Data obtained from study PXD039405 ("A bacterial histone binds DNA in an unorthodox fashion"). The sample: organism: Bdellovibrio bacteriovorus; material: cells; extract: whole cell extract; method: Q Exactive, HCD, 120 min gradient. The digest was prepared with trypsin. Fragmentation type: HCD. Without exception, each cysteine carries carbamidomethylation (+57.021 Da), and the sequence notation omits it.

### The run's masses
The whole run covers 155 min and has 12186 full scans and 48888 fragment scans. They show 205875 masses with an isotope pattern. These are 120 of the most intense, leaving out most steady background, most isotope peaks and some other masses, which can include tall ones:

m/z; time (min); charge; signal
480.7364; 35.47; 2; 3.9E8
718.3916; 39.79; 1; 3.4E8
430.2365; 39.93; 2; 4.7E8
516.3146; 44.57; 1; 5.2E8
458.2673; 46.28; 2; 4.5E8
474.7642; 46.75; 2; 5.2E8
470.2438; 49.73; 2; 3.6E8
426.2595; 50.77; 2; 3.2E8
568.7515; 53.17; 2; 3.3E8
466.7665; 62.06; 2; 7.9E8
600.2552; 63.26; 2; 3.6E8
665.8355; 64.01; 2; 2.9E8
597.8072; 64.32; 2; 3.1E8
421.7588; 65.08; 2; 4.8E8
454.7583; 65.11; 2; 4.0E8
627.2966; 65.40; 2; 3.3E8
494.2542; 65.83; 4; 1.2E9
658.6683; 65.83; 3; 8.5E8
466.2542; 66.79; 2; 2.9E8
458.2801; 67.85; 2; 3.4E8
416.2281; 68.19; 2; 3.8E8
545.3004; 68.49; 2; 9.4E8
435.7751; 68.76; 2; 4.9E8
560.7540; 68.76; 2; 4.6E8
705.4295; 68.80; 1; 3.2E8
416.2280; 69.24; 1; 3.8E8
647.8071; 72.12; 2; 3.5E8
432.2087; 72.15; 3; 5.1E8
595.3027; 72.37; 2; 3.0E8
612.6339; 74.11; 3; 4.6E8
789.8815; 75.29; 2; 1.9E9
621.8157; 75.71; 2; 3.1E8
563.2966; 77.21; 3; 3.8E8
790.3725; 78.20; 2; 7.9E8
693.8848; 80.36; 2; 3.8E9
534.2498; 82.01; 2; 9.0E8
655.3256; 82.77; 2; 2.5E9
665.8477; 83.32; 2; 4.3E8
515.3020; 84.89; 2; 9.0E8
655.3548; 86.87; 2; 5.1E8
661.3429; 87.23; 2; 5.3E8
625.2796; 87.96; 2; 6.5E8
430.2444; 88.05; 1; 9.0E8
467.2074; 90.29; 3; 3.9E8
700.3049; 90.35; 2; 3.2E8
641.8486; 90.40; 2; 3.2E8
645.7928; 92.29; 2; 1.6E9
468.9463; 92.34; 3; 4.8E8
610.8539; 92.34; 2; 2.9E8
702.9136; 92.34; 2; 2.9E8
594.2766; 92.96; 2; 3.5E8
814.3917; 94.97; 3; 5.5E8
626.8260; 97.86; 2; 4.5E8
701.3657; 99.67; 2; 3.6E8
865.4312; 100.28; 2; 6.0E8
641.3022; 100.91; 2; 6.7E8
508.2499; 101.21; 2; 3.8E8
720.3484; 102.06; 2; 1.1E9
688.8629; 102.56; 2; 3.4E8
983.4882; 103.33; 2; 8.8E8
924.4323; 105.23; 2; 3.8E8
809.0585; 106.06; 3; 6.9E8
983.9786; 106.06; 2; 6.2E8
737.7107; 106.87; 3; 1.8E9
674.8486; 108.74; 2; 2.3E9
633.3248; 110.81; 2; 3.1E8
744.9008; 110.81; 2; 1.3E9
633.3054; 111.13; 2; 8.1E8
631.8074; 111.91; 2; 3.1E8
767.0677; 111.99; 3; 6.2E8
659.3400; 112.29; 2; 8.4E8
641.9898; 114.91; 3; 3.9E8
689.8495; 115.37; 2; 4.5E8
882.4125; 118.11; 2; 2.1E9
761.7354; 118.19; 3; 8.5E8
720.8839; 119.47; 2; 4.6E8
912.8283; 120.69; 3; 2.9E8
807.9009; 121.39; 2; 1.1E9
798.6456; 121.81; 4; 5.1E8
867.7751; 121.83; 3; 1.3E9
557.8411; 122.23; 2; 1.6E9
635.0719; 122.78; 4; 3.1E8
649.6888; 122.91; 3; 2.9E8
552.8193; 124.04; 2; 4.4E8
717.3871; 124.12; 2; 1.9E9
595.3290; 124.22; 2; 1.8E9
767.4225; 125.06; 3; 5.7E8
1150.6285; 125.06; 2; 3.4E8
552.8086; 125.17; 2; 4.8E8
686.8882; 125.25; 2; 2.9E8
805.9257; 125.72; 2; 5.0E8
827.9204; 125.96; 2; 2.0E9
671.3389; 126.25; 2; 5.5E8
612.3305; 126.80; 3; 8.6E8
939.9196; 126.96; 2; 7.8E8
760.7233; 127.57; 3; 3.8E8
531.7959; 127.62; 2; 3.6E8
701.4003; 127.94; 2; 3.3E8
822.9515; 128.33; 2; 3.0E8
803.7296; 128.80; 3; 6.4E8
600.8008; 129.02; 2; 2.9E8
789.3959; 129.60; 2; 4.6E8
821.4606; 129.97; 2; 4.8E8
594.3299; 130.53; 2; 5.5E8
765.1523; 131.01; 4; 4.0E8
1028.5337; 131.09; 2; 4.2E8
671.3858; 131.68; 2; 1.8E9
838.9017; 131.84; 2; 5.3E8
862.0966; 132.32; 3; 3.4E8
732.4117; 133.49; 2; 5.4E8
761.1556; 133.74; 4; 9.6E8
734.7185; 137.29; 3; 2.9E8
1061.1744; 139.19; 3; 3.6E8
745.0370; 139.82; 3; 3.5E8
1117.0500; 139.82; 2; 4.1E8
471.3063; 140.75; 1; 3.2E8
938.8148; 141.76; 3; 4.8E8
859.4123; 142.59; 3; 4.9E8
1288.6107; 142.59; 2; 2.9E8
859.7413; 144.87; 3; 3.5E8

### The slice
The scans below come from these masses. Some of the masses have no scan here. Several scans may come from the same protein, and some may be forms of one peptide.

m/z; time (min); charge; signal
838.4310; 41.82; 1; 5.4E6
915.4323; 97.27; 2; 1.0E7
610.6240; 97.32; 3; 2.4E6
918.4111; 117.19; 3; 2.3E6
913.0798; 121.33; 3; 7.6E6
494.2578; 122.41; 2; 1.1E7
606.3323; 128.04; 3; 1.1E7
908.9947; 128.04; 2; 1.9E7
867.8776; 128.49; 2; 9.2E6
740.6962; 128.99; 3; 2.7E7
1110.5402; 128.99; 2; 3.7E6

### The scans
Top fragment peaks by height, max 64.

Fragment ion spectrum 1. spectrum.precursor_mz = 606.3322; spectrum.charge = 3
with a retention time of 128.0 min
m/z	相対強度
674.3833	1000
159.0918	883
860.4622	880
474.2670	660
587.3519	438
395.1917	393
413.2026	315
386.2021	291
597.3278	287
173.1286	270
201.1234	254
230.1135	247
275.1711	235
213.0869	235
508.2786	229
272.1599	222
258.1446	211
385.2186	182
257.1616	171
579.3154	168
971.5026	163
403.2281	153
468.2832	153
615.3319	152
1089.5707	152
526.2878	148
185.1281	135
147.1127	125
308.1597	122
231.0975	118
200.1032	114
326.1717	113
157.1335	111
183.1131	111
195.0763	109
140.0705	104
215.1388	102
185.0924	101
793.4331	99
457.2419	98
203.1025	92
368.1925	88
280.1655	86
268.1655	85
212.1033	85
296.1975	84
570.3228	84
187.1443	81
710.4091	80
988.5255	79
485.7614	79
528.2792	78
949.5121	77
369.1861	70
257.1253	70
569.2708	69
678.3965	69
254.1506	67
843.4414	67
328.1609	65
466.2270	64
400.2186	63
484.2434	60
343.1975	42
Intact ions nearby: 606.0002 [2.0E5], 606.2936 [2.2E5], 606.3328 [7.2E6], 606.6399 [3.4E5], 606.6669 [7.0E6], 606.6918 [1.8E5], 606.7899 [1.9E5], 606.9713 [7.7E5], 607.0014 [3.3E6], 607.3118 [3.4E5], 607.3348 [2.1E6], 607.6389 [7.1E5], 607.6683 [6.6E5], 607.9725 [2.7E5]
Match: ETLSLALTQWSLAQQK
Posterior probability: 99%
Source protein: Predicted hydrolase or acyltransferase (Bd3483, Q6MHQ7)
Peak identities:
| m/z | ion |
|---|---|
| 147.11 | y1 |
| 157.13 | int LA-CO |
| 159.09 | immonium W |
| 173.13 | int LS-CO |
| 183.11 | int LS-H2O |
| 185.13 | int LA |
| 187.14 | int TL-CO |
| 200.10 | int AQ |
| 201.12 | int LS |
| 203.10 | a2 |
| 212.10 | int TQ-H2O |
| 213.09 | b2-H2O |
| 215.14 | int TL |
| 230.11 | int TQ |
| 231.10 | b2 |
| 254.15 | int SLA-H2O |
| 257.13 | int QQ |
| 257.16 | y2-H2O |
| 258.14 | y2-NH3 |
| 272.16 | int SLA |
| 275.17 | y2 |
| 326.17 | b3-H2O |
| 328.16 | int AQQ |
| 343.20 | int LTQ |
| 385.22 | y3-H2O |
| 386.20 | y3-NH3 |
| 400.22 | int SLAQ |
| 403.23 | y3 |
| 413.20 | b4-H2O |
| 457.24 | y4-NH3 |
| 474.27 | y4 |
| 485.76 | y8-H2O 2+ |
| 526.29 | b5-H2O |
| 570.32 | y5-NH3 |
| 587.35 | y5 |
| 597.33 | b6-H2O |
| 615.33 | b6 |
| 674.38 | y6 |
| 710.41 | b7-H2O |
| 843.44 | y7-NH3 |
| 860.46 | y7 |
| 971.50 | y8-NH3 |
| 988.53 | y8 |
| 1089.57 | y9 |

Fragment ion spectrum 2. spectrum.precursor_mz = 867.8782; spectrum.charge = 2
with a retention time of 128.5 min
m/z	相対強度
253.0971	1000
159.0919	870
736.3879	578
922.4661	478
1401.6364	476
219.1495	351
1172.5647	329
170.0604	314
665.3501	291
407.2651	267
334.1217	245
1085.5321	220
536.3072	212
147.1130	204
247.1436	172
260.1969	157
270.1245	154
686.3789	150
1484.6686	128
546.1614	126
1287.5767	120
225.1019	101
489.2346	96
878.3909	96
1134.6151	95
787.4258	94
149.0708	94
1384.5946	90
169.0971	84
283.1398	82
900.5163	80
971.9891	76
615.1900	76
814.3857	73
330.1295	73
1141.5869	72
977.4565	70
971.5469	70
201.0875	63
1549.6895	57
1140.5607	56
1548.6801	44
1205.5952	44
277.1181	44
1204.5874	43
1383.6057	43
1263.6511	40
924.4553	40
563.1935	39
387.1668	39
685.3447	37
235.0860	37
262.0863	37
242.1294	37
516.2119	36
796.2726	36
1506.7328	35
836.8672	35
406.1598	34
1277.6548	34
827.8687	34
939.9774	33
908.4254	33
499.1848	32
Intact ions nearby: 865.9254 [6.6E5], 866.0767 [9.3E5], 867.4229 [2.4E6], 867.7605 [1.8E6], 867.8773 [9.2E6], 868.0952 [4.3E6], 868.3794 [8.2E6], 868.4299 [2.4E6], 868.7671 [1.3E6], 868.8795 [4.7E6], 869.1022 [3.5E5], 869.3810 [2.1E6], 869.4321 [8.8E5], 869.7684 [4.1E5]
Match: WM[Oxidation]NDSYWAEEFLK
Posterior probability: 99%
Source protein: Predicted hydrolase or acyltransferase (Bd3483, Q6MHQ7)
Peak identities:
| m/z | ion |
|---|---|
| 147.11 | y1 |
| 159.09 | immonium W |
| 201.09 | int AE |
| 260.20 | y2 |
| 262.09 | int M[Oxidation]N |
| 270.12 | b2-CH4SO |
| 277.12 | int EF |
| 330.13 | int AEE |
| 334.12 | b2 |
| 387.17 | int WAE |
| 406.16 | int EEF |
| 407.27 | y3 |
| 516.21 | int WAEE |
| 536.31 | y4 |
| 546.16 | b4-NH3 |
| 563.19 | b4 |
| 665.35 | y5 |
| 736.39 | y6 |
| 922.47 | y7 |
| 1085.53 | y8 |
| 1172.56 | y9 |
| 1384.59 | y11-NH3 |
| 1401.64 | y11 |
| 1484.67 | y12-CH4SO |
| 1548.68 | y12 |
| 1549.69 | y12 isotope |

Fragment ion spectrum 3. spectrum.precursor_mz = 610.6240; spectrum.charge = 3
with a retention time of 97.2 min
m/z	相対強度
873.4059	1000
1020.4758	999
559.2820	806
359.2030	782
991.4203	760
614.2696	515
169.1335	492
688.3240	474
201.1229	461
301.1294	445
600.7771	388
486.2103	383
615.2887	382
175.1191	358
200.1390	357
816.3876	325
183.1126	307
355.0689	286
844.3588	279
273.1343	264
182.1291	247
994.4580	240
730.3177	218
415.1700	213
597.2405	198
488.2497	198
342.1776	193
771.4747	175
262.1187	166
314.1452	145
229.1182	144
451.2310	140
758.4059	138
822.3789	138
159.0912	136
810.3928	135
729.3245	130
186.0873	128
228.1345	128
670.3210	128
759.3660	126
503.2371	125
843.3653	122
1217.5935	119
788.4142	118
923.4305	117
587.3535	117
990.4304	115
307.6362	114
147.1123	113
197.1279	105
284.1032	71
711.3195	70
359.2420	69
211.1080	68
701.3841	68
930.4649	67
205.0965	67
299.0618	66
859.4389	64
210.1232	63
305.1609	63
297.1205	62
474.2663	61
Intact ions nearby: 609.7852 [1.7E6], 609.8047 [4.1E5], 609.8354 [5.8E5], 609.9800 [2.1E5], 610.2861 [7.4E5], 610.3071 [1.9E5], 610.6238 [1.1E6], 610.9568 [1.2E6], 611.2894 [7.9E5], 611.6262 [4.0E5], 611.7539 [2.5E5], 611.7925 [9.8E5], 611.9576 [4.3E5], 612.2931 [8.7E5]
Match: NWNAQPVFGGAEAEPSR
Posterior probability: 99%
Source protein: Predicted hydrolase or acyltransferase (Bd3483, Q6MHQ7)
Peak identities:
| m/z | ion |
|---|---|
| 159.09 | immonium W |
| 169.13 | int PV-CO |
| 175.12 | y1 |
| 186.09 | int NA |
| 197.13 | int PV |
| 205.10 | int FG |
| 262.12 | int FGG |
| 273.13 | a2 |
| 284.10 | b2-NH3 |
| 301.13 | b2 |
| 314.15 | int NAQ |
| 342.18 | y3-NH3 |
| 359.20 | y3 |
| 415.17 | b3 |
| 486.21 | b4 |
| 488.25 | y4 |
| 559.28 | y5 |
| 597.24 | b5-NH3 |
| 614.27 | b5 |
| 670.32 | y6-H2O |
| 688.32 | y6 |
| 711.32 | b6 |
| 759.37 | y7 |
| 810.39 | b7 |
| 816.39 | y8 |
| 873.41 | y9 |
| 1020.48 | y10 |
Another precursor seems to contribute: QVFNDYFER, charge 2, m/z 609.28; its peaks: b2 228.13, y3 451.23, y5 729.32, y6 843.37, y7 990.43

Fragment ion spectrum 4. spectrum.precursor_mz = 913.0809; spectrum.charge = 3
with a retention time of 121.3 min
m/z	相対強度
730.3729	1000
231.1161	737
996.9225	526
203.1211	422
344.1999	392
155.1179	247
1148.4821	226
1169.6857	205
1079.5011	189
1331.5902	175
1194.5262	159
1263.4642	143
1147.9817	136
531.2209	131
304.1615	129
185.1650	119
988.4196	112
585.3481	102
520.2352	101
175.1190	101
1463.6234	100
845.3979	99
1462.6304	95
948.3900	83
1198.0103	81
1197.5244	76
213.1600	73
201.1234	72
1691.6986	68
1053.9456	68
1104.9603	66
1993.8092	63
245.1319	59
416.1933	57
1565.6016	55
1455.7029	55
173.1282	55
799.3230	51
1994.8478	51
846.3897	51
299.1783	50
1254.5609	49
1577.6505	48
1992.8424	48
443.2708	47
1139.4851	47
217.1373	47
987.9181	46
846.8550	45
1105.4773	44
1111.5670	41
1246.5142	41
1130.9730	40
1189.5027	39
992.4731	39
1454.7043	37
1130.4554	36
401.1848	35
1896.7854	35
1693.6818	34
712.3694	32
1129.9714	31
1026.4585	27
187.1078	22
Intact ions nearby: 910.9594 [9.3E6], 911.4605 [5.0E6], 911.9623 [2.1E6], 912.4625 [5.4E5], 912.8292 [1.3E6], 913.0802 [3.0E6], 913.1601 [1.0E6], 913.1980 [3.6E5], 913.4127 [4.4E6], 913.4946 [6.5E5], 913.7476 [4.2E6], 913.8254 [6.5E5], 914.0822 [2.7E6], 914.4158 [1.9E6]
Match: VMLVSTNPGFNDMHDSFDPISEER
Posterior probability: 99%
Source protein: Predicted hydrolase or acyltransferase (Bd3483, Q6MHQ7)
Peak identities:
| m/z | ion |
|---|---|
| 173.13 | int IS-CO |
| 175.12 | y1 |
| 185.17 | int LV-CO |
| 187.11 | int VS |
| 201.12 | int IS |
| 203.12 | a2 |
| 213.16 | int LV |
| 217.14 | int ML-CO |
| 231.12 | b2 |
| 245.13 | int ML |
| 304.16 | y2 |
| 344.20 | b3 |
| 416.19 | int NPGF |
| 443.27 | b4 |
| 520.24 | y4 |
| 531.22 | int PGFND |
| 712.37 | y6-H2O |
| 730.37 | y6 |
| 845.40 | y7 |
| 948.39 | y16 2+ |
| 987.92 | y17-H2O 2+ |
| 988.42 | y17-NH3 2+ |
| 992.47 | y8 |
| 996.92 | y17 2+ |
| 1053.95 | y18 2+ |
| 1079.50 | y9 |
| 1147.98 | y20 2+ |
| 1148.48 | y20 2+ isotope |
| 1194.53 | y10 |
| 1197.52 | y21 2+ |
| 1331.59 | y11 |
| 1462.63 | y12 |
| 1463.62 | y12 isotope |
| 1577.65 | y13 |
| 1691.70 | y14 |
| 1992.84 | y17 |

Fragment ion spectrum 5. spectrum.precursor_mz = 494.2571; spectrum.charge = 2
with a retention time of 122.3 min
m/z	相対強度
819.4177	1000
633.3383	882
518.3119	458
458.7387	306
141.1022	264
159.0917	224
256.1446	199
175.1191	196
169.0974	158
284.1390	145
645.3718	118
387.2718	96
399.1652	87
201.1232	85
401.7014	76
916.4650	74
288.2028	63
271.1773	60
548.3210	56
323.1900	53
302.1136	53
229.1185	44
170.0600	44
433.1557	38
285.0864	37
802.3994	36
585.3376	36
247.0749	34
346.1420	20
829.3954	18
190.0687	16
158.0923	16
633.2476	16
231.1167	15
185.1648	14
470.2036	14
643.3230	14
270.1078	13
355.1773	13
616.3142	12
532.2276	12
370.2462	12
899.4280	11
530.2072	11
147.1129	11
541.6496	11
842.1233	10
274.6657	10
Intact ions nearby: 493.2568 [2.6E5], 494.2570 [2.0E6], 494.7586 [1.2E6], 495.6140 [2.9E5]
Match: APWDMVLR
Posterior probability: 99%
Source protein: Predicted hydrolase or acyltransferase (Bd3483, Q6MHQ7)
Peak identities:
| m/z | ion |
|---|---|
| 141.10 | a2 |
| 158.09 | y1-NH3 |
| 159.09 | immonium W |
| 169.10 | b2 |
| 175.12 | y1 |
| 231.12 | int MV |
| 247.07 | int DM |
| 256.14 | int PW-CO |
| 271.18 | y2-NH3 |
| 284.14 | int PW |
| 288.20 | y2 |
| 302.11 | int WD |
| 346.14 | int DMV |
| 355.18 | b3 |
| 370.25 | y3-NH3 |
| 387.27 | y3 |
| 399.17 | int PWD |
| 401.70 | y6-NH3 2+ |
| 433.16 | int WDM |
| 458.74 | y7 2+ |
| 470.20 | b4 |
| 518.31 | y4 |
| 530.21 | int PWDM |
| 616.31 | y5-NH3 |
| 633.34 | y5 |
| 802.40 | y6-NH3 |
| 819.42 | y6 |
| 916.47 | y7 |

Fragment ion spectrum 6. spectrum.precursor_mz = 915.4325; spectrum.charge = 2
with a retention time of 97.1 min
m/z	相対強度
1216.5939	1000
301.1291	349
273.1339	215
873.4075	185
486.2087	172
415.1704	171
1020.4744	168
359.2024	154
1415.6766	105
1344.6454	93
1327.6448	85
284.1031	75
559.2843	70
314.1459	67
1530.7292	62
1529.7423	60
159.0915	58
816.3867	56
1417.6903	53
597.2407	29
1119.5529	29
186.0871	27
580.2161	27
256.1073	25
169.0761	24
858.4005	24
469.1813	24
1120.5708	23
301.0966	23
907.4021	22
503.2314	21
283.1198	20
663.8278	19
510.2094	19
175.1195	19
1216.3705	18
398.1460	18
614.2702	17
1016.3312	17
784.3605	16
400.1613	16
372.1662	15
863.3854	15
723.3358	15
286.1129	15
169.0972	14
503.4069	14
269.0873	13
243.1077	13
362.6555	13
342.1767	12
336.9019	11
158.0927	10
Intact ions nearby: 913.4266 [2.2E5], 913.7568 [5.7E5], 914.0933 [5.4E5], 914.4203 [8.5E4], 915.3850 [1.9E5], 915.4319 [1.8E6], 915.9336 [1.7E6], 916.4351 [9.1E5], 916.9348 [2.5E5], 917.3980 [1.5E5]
Same neutral mass as scan 3, at another charge and at about the same time. Shared peaks include scan 3's b4, b5, y1, y3, y5, y8, y9 and y10.
Match: NWNAQPVFGGAEAEPSR
Posterior probability: 99%
Source protein: Predicted hydrolase or acyltransferase (Bd3483, Q6MHQ7)
Peak identities:
| m/z | ion |
|---|---|
| 158.09 | y1-NH3 |
| 159.09 | immonium W |
| 175.12 | y1 |
| 186.09 | int NA |
| 273.13 | a2 |
| 283.12 | b2-H2O |
| 284.10 | b2-NH3 |
| 301.13 | b2 |
| 314.15 | int NAQ |
| 342.18 | y3-NH3 |
| 359.20 | y3 |
| 372.17 | int WNA |
| 398.15 | b3-NH3 |
| 415.17 | b3 |
| 469.18 | b4-NH3 |
| 486.21 | b4 |
| 559.28 | y5 |
| 597.24 | b5-NH3 |
| 614.27 | b5 |
| 663.83 | y13-H2O 2+ |
| 816.39 | y8 |
| 858.40 | y16 2+ |
| 873.41 | y9 |
| 1020.47 | y10 |
| 1119.55 | y11 |
| 1216.59 | y12 |
| 1327.64 | y13-NH3 |
| 1344.65 | y13 |
| 1415.68 | y14 |
| 1529.74 | y15 |

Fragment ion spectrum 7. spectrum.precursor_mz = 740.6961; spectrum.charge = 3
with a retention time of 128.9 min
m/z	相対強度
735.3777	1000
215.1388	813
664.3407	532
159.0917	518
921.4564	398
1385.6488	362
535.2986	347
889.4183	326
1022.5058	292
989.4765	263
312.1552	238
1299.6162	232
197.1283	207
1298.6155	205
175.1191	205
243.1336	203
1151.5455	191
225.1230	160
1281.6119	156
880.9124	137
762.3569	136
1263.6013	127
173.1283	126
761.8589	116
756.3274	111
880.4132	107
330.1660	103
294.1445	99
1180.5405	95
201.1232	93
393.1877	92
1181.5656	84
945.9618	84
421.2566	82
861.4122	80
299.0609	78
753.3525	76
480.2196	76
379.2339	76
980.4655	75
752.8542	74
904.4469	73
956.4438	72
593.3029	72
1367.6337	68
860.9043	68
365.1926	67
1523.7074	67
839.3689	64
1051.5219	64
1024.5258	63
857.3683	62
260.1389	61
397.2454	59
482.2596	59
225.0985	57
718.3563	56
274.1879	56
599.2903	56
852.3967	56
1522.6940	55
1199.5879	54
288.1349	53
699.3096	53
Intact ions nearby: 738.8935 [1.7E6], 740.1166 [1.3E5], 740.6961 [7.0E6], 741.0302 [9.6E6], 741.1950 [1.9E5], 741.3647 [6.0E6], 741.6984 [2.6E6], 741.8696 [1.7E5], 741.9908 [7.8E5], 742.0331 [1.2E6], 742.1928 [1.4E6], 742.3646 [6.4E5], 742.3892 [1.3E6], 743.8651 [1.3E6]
Match: ELSLGPTHSFETWAENFVR
Posterior probability: 99%
Source protein: Predicted hydrolase or acyltransferase (Bd3483, Q6MHQ7)
Peak identities:
| m/z | ion |
|---|---|
| 159.09 | immonium W |
| 173.13 | int LS-CO |
| 175.12 | y1 |
| 201.12 | int LS |
| 215.14 | a2 |
| 225.10 | int HS |
| 225.12 | b2-H2O |
| 243.13 | b2 |
| 260.14 | int TW-CO |
| 274.19 | y2 |
| 288.13 | int TW |
| 312.16 | b3-H2O |
| 330.17 | b3 |
| 393.19 | int GPTH |
| 421.26 | y3 |
| 482.26 | b5-H2O |
| 535.30 | y4 |
| 664.34 | y5 |
| 699.31 | int PTHSFE |
| 718.36 | y6-NH3 |
| 735.38 | y6 |
| 752.85 | y12-H2O 2+ |
| 753.35 | y12-H2O 2+ isotope |
| 761.86 | y12 2+ |
| 762.36 | y12 2+ isotope |
| 852.40 | y14-NH3 2+ |
| 860.90 | y14 2+ |
| 861.41 | y14 2+ isotope |
| 880.41 | y15-H2O 2+ |
| 880.91 | y15-NH3 2+ |
| 889.42 | y15 2+ |
| 904.45 | b9-H2O |
| 921.46 | y7 |
| 945.96 | y16 2+ |
| 980.47 | y17-H2O 2+ |
| 989.48 | y17 2+ |
| 1022.51 | y8 |
| 1051.52 | b10-H2O |
| 1151.55 | y9 |
| 1281.61 | b12-H2O |
| 1298.62 | y10 |
| 1299.62 | b12 |
| 1367.63 | y11-H2O |
| 1385.65 | y11 |
| 1522.69 | y12 |
| 1523.71 | y12 isotope |

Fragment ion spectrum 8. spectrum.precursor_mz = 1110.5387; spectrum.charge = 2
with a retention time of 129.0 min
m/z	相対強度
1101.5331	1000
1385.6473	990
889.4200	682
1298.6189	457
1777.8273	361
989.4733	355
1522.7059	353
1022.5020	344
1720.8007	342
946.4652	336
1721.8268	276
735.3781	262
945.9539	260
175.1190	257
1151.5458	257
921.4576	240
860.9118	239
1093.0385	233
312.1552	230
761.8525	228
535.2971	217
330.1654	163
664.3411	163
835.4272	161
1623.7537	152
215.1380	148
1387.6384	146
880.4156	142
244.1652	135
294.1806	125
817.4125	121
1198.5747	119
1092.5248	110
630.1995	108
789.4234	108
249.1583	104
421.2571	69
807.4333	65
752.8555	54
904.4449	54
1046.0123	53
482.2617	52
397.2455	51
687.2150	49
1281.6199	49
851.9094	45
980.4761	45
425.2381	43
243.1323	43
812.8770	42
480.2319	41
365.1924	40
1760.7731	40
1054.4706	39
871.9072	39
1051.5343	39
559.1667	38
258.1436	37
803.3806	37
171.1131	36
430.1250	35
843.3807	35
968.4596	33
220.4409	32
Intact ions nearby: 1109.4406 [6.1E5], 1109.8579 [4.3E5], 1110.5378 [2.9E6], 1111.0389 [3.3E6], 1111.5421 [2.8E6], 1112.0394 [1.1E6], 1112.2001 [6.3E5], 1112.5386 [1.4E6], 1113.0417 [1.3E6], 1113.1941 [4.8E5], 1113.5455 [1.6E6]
Same neutral mass as scan 7, in a different charge state and at about the same time. The peaks in common include that scan's y10, y11, y12, y12 2+, y14 2+, y15 2+, y16 2+ and y17 2+.
Match: ELSLGPTHSFETWAENFVR
Posterior probability: 99%
Source protein: Predicted hydrolase or acyltransferase (Bd3483, Q6MHQ7)
Peak identities:
| m/z | ion |
|---|---|
| 171.11 | int LG |
| 175.12 | y1 |
| 215.14 | a2 |
| 243.13 | b2 |
| 258.14 | int SLG |
| 312.16 | b3-H2O |
| 330.17 | b3 |
| 421.26 | y3 |
| 425.24 | b4-H2O |
| 482.26 | b5-H2O |
| 535.30 | y4 |
| 664.34 | y5 |
| 735.38 | y6 |
| 752.86 | y12-H2O 2+ |
| 761.85 | y12 2+ |
| 803.38 | y13-H2O 2+ |
| 807.43 | a8 |
| 817.41 | b8-H2O |
| 835.43 | b8 |
| 851.91 | y14-H2O 2+ |
| 860.91 | y14 2+ |
| 880.42 | y15-H2O 2+ |
| 889.42 | y15 2+ |
| 904.44 | b9-H2O |
| 921.46 | y7 |
| 945.95 | y16 2+ |
| 980.48 | y17-H2O 2+ |
| 989.47 | y17 2+ |
| 1022.50 | y8 |
| 1046.01 | y18 2+ |
| 1101.53 | p-H2O 2+ |
| 1151.55 | y9 |
| 1198.57 | b11 |
| 1281.62 | b12-H2O |
| 1298.62 | y10 |
| 1385.65 | y11 |
| 1522.71 | y12 |
| 1623.75 | y13 |
| 1720.80 | y14 |
| 1777.83 | y15 |

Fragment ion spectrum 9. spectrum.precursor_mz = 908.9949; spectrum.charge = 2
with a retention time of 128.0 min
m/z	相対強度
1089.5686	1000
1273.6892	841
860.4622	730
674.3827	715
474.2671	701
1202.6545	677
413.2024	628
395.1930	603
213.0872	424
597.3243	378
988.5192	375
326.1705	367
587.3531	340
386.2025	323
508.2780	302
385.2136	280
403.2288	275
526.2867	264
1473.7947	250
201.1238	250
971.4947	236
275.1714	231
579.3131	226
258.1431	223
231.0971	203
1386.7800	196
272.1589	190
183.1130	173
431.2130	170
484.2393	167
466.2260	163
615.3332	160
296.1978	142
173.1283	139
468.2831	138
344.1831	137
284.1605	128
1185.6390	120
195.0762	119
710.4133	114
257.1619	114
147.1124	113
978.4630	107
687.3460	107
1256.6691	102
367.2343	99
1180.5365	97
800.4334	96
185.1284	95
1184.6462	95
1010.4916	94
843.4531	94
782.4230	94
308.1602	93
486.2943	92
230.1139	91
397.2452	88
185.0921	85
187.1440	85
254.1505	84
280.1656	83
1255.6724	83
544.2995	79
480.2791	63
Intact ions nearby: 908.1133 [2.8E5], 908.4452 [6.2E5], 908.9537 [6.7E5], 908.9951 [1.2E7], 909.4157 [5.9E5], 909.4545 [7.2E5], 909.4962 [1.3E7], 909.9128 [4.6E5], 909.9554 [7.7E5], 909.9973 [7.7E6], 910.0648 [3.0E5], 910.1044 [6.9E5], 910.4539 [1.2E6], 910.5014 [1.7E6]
Same neutral mass as scan 1, in a different charge state and at about the same time. The peaks in common include scan 1's y2, y3, y4, y5, y6, y7, y8 and y9.
Match: ETLSLALTQWSLAQQK
Posterior probability: 99%
Source protein: Predicted hydrolase or acyltransferase (Bd3483, Q6MHQ7)
Peak identities:
| m/z | ion |
|---|---|
| 147.11 | y1 |
| 173.13 | int LS-CO |
| 183.11 | int LS-H2O |
| 185.13 | int LA |
| 201.12 | int LS |
| 213.09 | b2-H2O |
| 230.11 | int TQ |
| 231.10 | b2 |
| 254.15 | int SLA-H2O |
| 257.16 | y2-H2O |
| 258.14 | y2-NH3 |
| 272.16 | int SLA |
| 275.17 | y2 |
| 326.17 | b3-H2O |
| 344.18 | b3 |
| 386.20 | y3-NH3 |
| 403.23 | y3 |
| 413.20 | b4-H2O |
| 431.21 | b4 |
| 474.27 | y4 |
| 526.29 | b5-H2O |
| 544.30 | b5 |
| 587.35 | y5 |
| 597.32 | b6-H2O |
| 615.33 | b6 |
| 674.38 | y6 |
| 710.41 | b7-H2O |
| 860.46 | y7 |
| 971.49 | y8-NH3 |
| 988.52 | y8 |
| 1089.57 | y9 |
| 1184.65 | y10-H2O |
| 1185.64 | y10-NH3 |
| 1202.65 | y10 |
| 1255.67 | y11-H2O |
| 1256.67 | y11-NH3 |
| 1273.69 | y11 |
| 1386.78 | y12 |
| 1473.79 | y13 |

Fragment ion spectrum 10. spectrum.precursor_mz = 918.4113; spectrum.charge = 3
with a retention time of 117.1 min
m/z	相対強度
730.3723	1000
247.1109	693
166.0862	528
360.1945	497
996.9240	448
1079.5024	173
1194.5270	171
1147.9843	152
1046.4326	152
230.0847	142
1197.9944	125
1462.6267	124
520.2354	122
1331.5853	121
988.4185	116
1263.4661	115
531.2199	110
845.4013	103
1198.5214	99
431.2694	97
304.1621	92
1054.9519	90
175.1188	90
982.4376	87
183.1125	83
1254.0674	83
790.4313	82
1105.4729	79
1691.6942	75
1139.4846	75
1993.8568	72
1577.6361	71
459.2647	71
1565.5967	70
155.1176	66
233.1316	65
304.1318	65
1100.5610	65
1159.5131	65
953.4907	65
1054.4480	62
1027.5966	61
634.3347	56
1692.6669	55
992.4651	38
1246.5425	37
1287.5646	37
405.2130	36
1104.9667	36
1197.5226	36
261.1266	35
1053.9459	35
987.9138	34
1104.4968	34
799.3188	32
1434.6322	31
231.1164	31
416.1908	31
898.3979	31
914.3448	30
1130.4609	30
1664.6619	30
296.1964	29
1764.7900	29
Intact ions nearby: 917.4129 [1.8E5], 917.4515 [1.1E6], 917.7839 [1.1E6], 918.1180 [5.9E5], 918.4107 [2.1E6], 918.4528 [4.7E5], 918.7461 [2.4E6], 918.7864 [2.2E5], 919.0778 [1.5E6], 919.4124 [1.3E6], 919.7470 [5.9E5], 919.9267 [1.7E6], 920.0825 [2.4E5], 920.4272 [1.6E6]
Relative to scan 4, the neutral mass is about 15.99 Da heavier. Shared peaks include that scan's y10, y11, y12, y14, y17 2+, y18 2+, y20 2+ and y21 2+. Shifted by that mass: that scan's b2 to 247.11, b3 to 360.19, b4 to 459.26.
Match: VM[Oxidation]LVSTNPGFNDMHDSFDPISEER
Posterior probability: 99%
Source protein: Predicted hydrolase or acyltransferase (Bd3483, Q6MHQ7)
Peak identities:
| m/z | ion |
|---|---|
| 175.12 | y1 |
| 183.11 | b2-CH4SO |
| 233.13 | int M[Oxidation]L-CO |
| 247.11 | b2 |
| 261.13 | int M[Oxidation]L |
| 296.20 | b3-CH4SO |
| 304.16 | y2 |
| 360.19 | b3 |
| 416.19 | int NPGF |
| 431.27 | a4 |
| 459.26 | b4 |
| 520.24 | y4 |
| 531.22 | int PGFND |
| 730.37 | y6 |
| 845.40 | y7 |
| 987.91 | y17-H2O 2+ |
| 988.42 | y17-NH3 2+ |
| 992.47 | y8 |
| 996.92 | y17 2+ |
| 1053.95 | y18 2+ |
| 1054.45 | y18 2+ isotope |
| 1054.95 | y18 2+ 2nd isotope |
| 1079.50 | y9 |
| 1147.98 | y20 2+ |
| 1194.53 | y10 |
| 1197.52 | y21 2+ |
| 1254.07 | y22 2+ |
| 1331.59 | y11 |
| 1462.63 | y12 |
| 1691.69 | y14 |

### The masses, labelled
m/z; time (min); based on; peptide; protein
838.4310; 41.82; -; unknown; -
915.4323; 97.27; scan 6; NWNAQPVFGGAEAEPSR; Predicted hydrolase or acyltransferase (Q6MHQ7)
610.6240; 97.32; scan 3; NWNAQPVFGGAEAEPSR; Predicted hydrolase or acyltransferase (Q6MHQ7)
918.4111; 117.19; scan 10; VM[Oxidation]LVSTNPGFNDMHDSFDPISEER; Predicted hydrolase or acyltransferase (Q6MHQ7)
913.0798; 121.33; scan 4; VMLVSTNPGFNDMHDSFDPISEER; Predicted hydrolase or acyltransferase (Q6MHQ7)
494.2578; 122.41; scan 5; APWDMVLR; Predicted hydrolase or acyltransferase (Q6MHQ7)
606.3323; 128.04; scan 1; ETLSLALTQWSLAQQK; Predicted hydrolase or acyltransferase (Q6MHQ7)
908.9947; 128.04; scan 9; ETLSLALTQWSLAQQK; Predicted hydrolase or acyltransferase (Q6MHQ7)
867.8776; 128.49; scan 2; WM[Oxidation]NDSYWAEEFLK; Predicted hydrolase or acyltransferase (Q6MHQ7)
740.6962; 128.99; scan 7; ELSLGPTHSFETWAENFVR; Predicted hydrolase or acyltransferase (Q6MHQ7)
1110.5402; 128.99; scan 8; ELSLGPTHSFETWAENFVR; Predicted hydrolase or acyltransferase (Q6MHQ7)

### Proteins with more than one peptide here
- Scans 1, 2, 3, 4, 5, 6, 7, 8, 9 and 10: 6 peptides of Predicted hydrolase or acyltransferase (Bd3483, Q6MHQ7). These scans cover residues 39-57, 96-119, 123-160 and 168-183 of its 253 residues.